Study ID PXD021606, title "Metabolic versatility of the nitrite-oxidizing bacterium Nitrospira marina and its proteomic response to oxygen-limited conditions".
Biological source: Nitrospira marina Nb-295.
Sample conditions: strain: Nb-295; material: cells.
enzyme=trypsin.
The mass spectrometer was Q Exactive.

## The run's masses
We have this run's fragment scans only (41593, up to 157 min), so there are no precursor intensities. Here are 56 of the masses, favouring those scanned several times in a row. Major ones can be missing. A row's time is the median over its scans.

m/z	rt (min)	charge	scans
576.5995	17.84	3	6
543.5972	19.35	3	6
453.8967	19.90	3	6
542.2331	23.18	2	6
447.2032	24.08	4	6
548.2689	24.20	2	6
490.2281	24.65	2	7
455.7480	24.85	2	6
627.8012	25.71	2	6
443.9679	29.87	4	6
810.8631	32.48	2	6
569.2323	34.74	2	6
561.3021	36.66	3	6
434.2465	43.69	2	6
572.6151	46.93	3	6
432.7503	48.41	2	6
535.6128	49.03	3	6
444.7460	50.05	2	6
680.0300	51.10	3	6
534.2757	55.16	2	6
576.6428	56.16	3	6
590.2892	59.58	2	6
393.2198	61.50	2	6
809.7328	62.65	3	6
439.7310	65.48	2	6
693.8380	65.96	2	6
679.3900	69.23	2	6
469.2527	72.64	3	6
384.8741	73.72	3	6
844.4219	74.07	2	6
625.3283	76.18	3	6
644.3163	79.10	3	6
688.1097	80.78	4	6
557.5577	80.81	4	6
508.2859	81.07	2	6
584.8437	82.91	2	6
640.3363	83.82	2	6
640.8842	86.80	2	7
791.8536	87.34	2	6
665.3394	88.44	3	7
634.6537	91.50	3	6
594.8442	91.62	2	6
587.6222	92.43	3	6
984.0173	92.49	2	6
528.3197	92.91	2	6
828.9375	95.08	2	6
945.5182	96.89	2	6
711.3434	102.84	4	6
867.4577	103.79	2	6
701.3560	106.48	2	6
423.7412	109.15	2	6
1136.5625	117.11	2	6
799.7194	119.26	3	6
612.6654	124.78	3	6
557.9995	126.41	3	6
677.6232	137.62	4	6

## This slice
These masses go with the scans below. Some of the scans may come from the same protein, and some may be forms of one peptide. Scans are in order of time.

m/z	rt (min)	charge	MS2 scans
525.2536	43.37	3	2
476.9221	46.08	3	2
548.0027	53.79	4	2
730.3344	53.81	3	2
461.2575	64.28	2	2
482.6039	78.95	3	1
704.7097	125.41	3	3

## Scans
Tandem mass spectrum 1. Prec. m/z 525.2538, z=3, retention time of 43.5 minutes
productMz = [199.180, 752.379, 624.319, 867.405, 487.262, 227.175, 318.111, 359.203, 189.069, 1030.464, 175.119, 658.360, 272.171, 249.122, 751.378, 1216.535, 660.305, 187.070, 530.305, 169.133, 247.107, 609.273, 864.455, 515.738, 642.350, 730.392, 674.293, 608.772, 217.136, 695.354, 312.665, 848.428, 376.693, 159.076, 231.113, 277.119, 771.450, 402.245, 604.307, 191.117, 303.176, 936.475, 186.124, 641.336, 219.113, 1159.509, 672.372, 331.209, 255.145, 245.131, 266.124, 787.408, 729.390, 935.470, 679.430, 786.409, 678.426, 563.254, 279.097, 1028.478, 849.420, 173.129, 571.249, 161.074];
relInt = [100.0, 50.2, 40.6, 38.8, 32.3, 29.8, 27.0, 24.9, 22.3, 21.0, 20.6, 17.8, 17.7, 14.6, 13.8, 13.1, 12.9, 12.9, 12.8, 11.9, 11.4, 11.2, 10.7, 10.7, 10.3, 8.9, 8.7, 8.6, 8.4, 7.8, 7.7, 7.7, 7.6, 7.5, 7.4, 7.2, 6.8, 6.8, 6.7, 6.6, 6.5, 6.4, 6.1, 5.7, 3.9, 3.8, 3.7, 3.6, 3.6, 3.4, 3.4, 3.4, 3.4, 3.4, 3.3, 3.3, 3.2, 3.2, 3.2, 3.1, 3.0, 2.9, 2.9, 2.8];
Marked peaks:
175.119 → y1+ +R
272.171 → y2+ +P
359.203 → y3+ +S
487.262 → y4+ +Q
624.319 → y5+ +H
312.665 → y5++
695.354 → y6+ +A
752.379 → y7+ +G
376.693 → y7++
867.405 → y8+ +D
1030.464 → y9+ +Y
515.738 → y9++
1159.509 → y10+ +E
1216.535 → y11+ +G
608.772 → y11++
674.293 → y12++ +M
227.175 → b2+ +II
255.145 → y2-NH3+
571.249 → y10-H2O++
199.180 → a2+
159.076 → GE-CO internal
161.074 → MG-CO internal
187.070 → GE internal
189.069 → MG internal
217.136 → IM-CO internal
245.131 → IM internal
266.124 → HQ internal
279.097 → YD internal
318.111 → MGE internal
609.273 → y11++ M+1
Putative peptide: IIMGEYDGAHQSPR
How sure: very strong, 99%

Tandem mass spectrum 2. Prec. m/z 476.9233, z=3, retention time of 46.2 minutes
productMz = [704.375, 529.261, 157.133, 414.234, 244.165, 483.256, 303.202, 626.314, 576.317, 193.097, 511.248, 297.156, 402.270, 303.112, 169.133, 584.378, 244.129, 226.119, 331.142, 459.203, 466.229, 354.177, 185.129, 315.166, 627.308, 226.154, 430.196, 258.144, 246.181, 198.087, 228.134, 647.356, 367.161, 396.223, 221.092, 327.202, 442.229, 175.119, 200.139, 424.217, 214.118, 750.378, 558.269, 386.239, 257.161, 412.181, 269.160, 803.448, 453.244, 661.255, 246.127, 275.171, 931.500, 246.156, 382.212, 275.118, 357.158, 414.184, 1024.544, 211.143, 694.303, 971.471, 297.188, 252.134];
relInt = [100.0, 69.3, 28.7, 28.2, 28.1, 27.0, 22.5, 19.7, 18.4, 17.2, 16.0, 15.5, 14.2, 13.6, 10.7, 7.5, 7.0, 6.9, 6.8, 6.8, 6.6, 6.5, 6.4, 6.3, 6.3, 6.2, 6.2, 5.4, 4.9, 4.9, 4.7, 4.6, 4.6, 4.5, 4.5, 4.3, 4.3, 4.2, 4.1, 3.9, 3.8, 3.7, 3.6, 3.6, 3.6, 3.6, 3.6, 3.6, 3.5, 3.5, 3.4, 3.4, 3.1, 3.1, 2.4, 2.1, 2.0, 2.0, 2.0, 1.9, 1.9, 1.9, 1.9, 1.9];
Marked peaks:
576.317 → y5+
647.356 → y6+ +A
704.375 → y7+ +G
803.448 → y8+ +V
244.129 → b2+ +DK
315.166 → b3+ +A
414.234 → b4+ +V
529.261 → b5+ +D
626.314 → b6+ +P
226.119 → b2-H2O+
297.156 → b3-H2O+
396.223 → b4-H2O+
511.248 → b5-H2O+
386.239 → a4+
200.139 → KA internal
228.134 → VGA internal
331.142 → AC(+57.02)V internal
Putative peptide: DKAVDPVGAC(+57.02)VGIK
How sure: very strong, 99%

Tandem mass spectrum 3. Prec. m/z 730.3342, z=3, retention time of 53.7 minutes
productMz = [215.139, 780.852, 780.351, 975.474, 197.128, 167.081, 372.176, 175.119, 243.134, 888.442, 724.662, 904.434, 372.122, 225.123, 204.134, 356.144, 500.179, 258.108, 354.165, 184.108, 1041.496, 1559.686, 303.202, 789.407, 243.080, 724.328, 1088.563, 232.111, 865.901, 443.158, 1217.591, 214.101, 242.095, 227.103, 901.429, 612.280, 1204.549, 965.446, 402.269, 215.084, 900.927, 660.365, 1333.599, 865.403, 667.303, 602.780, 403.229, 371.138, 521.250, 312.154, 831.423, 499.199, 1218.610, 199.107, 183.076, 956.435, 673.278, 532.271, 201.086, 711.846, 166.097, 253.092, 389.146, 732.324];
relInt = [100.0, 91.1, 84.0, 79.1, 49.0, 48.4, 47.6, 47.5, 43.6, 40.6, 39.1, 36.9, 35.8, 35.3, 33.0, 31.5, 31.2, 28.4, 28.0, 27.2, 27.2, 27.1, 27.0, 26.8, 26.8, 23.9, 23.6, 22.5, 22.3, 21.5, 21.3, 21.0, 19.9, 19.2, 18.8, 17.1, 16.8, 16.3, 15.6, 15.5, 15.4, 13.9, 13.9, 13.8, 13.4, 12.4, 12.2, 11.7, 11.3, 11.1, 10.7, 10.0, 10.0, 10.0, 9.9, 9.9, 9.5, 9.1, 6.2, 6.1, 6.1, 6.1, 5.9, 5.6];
Marked peaks:
175.119 → y1+ +R
403.229 → y3+ +LD
532.271 → y4+ +E
660.365 → y5+ +K
789.407 → y6+ +E
904.434 → y7+ +D
1041.496 → y8+ +H
521.250 → y8++
1204.549 → y9+ +Y
602.780 → y9++
1333.599 → y10+ +E
667.303 → y10++
1559.686 → y12+ +PE
780.351 → y12++
865.403 → y14++ +GL
900.927 → y15++ +A
965.446 → y16++ +E
389.146 → b3+ +QME
956.435 → y16-H2O++
242.095 → b2-H2O+
243.080 → b2-NH3+
371.138 → b3-H2O+
372.122 → b3-NH3+
443.158 → b4-NH3+
499.199 → b5-H2O+
500.179 → b5-NH3+
612.280 → b6-H2O+
232.111 → a2+
724.328 → precursor-H2O+++
724.662 → precursor-NH3+++
183.076 → EA-H2O internal
199.107 → PE-CO internal
201.086 → EA internal
215.139 → EL-CO internal
225.123 → EL-H2O internal
227.103 → PE internal
243.134 → EL internal
253.092 → HD internal
258.108 → EAG internal
356.144 → PEE internal
780.852 → y12++ M+1
865.901 → y14++ M+1
901.429 → y15++ M+1
Putative peptide: QMEAGLPEEYHDEKELDR
How sure: very strong, 99%

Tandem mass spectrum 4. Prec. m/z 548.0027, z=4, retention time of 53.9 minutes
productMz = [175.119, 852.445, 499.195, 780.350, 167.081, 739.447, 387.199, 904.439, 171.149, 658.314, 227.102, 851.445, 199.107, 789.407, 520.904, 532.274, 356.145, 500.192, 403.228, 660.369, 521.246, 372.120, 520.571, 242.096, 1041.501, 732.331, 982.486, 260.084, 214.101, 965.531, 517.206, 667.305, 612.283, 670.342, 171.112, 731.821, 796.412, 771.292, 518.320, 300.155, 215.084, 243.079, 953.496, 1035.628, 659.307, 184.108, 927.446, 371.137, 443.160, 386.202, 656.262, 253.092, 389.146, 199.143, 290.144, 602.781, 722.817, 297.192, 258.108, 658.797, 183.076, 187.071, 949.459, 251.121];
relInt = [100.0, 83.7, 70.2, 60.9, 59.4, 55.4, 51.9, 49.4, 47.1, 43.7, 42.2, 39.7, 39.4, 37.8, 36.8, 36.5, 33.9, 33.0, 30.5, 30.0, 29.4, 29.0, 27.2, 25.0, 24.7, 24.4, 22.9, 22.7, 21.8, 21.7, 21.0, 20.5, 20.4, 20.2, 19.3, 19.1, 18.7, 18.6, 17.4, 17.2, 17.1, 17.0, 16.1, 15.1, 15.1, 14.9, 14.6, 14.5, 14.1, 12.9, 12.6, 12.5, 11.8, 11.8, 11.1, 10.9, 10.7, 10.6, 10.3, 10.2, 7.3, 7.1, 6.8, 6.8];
Same neutral mass as scan 3, in a different charge state and at about the same time. Recurring here: that scan's y5+, y6+, y7+, y8+, y8++, y9++, y10++ and y12++.
Marked peaks:
175.119 → y1+ +R
290.144 → y2+ +D
403.228 → y3+ +L
532.274 → y4+ +E
660.369 → y5+ +K
789.407 → y6+ +E
904.439 → y7+ +D
1041.501 → y8+ +H
521.246 → y8++
602.781 → y9++ +Y
667.305 → y10++ +E
731.821 → y11++ +E
780.350 → y12++ +P
520.571 → y12+++
389.146 → b3+ +QME
517.206 → b5+ +AG
386.202 → y3-NH3+
658.797 → y10-NH3++
722.817 → y11-H2O++
242.096 → b2-H2O+
243.079 → b2-NH3+
371.137 → b3-H2O+
372.120 → b3-NH3+
443.160 → b4-NH3+
499.195 → b5-H2O+
612.283 → b6-H2O+
171.112 → GL internal
199.107 → PE-CO internal
227.102 → PE internal
253.092 → HD internal
258.108 → EAG internal
356.145 → PEE internal
656.262 → PEEYH internal
771.292 → PEEYHD internal
520.904 → y12+++ M+1
Putative peptide: QMEAGLPEEYHDEKELDR
How sure: very strong, 99%

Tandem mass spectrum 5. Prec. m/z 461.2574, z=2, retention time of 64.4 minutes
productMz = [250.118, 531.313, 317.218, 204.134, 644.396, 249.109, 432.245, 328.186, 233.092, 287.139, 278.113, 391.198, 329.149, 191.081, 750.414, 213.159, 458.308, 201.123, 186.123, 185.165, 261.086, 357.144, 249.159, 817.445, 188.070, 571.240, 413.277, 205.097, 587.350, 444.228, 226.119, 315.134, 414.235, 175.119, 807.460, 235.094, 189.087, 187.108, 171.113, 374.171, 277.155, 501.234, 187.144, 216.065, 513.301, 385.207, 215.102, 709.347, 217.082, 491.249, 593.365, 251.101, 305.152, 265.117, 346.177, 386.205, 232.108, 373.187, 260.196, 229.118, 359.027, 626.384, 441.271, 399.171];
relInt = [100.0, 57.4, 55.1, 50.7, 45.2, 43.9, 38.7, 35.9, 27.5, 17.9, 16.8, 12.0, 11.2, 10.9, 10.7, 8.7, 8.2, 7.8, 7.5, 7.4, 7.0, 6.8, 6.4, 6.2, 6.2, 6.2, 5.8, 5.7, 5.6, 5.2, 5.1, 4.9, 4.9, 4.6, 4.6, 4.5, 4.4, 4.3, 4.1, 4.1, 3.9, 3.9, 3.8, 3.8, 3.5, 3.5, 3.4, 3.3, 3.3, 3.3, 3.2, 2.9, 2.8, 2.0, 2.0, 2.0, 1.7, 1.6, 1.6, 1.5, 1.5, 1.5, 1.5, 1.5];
Marked peaks:
204.134 → y2+ +GK
317.218 → y3+ +L
432.245 → y4+ +D
531.313 → y5+ +V
644.396 → y6+ +L
807.460 → y7+ +Y
278.113 → b2+ +NY
391.198 → b3+ +L
186.123 → y2-H2O+
187.108 → y2-NH3+
414.235 → y4-H2O+
513.301 → y5-H2O+
626.384 → y6-H2O+
261.086 → b2-NH3+
373.187 → b3-H2O+
374.171 → b3-NH3+
250.118 → a2+
171.113 → LG internal
185.165 → LV-CO internal
201.123 → DL-CO internal
213.159 → LV internal
215.102 → VD internal
229.118 → DL internal
249.159 → YL-CO internal
277.155 → YL internal
328.186 → LVD internal
385.207 → VDLG internal
441.271 → LVDL internal
491.249 → YLVD internal
Putative peptide: NYLVDLGK
How sure: very strong, 99%

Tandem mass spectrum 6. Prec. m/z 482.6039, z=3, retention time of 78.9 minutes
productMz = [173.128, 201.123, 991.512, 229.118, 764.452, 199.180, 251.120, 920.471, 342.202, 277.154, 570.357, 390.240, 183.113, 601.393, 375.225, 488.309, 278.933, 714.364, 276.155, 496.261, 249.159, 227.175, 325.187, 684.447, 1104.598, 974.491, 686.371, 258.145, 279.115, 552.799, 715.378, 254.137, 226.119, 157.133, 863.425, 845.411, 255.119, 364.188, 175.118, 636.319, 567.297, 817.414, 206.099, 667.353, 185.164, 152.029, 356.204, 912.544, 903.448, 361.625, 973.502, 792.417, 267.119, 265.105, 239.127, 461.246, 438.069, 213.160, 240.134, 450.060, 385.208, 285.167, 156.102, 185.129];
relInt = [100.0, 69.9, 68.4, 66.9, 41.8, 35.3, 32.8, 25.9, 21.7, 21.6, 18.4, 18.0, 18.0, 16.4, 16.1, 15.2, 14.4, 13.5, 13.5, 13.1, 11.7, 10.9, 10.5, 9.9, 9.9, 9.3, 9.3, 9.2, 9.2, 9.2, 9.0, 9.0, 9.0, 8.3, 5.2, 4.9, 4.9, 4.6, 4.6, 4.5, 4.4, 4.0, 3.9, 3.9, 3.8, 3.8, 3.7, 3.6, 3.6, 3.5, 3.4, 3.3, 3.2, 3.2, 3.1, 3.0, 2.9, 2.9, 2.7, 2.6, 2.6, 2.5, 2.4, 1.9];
Marked peaks:
636.319 → y5+
792.417 → y6+ +R
920.471 → y8+ +GA
991.512 → y9+ +A
496.261 → y9++
1104.598 → y10+ +I
552.799 → y10++
229.118 → b2+ +ID
342.202 → b3+ +L
903.448 → y8-NH3+
974.491 → y9-NH3+
201.123 → a2+
285.167 → GAR internal
356.204 → AGAR internal
Putative peptide: IDLIAGARPNFMK
How sure: very strong, 99%

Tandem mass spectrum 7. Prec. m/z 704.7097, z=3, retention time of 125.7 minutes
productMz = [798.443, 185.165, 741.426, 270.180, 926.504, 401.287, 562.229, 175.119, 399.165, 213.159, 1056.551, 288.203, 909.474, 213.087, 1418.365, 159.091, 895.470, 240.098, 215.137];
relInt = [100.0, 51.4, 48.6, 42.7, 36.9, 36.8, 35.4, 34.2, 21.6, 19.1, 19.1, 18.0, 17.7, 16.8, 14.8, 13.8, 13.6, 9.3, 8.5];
Marked peaks:
175.119 → y1+ +R
288.203 → y2+ +L
401.287 → y3+ +L
741.426 → y6+ +PQD
798.443 → y7+ +G
926.504 → y8+ +Q
213.159 → b2+ +VL
270.180 → b3+ +G
909.474 → y8-NH3+
185.165 → a2+
1056.551 → precursor++
213.087 → PD internal
399.165 → PDW internal
562.229 → PDWY internal
159.091 → immonium W
Putative peptide: VLGLPDWYIEQGPQDLLR
How sure: weak, 45%
Other candidates: VIGLPDWYIEQGPQDLLR (weak, 45%)
Mass alone cannot separate the I and L versions.

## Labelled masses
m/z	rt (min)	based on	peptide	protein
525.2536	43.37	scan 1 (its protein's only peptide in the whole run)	IIMGEYDGAHQSPR	Putative Cytochrome c (A0A0K2G8B3) (rests on one peptide)
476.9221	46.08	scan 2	DKAVDPVGAC(+57.02)VGIK	a variant or close relative of nusA
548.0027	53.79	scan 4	QMEAGLPEEYHDEKELDR	Putative Universal stress protein UspA (Modular protein) (D8PAS7)
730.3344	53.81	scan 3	QMEAGLPEEYHDEKELDR	Putative Universal stress protein UspA (Modular protein) (D8PAS7)
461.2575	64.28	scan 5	NYLVDLGK	nusA
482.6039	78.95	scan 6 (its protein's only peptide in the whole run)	IDLIAGARPNFMK	wecB (rests on one peptide)
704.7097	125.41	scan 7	VLGLPDWYIEQGPQDLLR (I or L uncertain)	dxs

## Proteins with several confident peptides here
- Scans 2 and 5: 2 peptides of Transcription termination/antitermination protein NusA (nusA, A0A0K2GIS2, Nitrospira moscoviensis) or of its close relatives.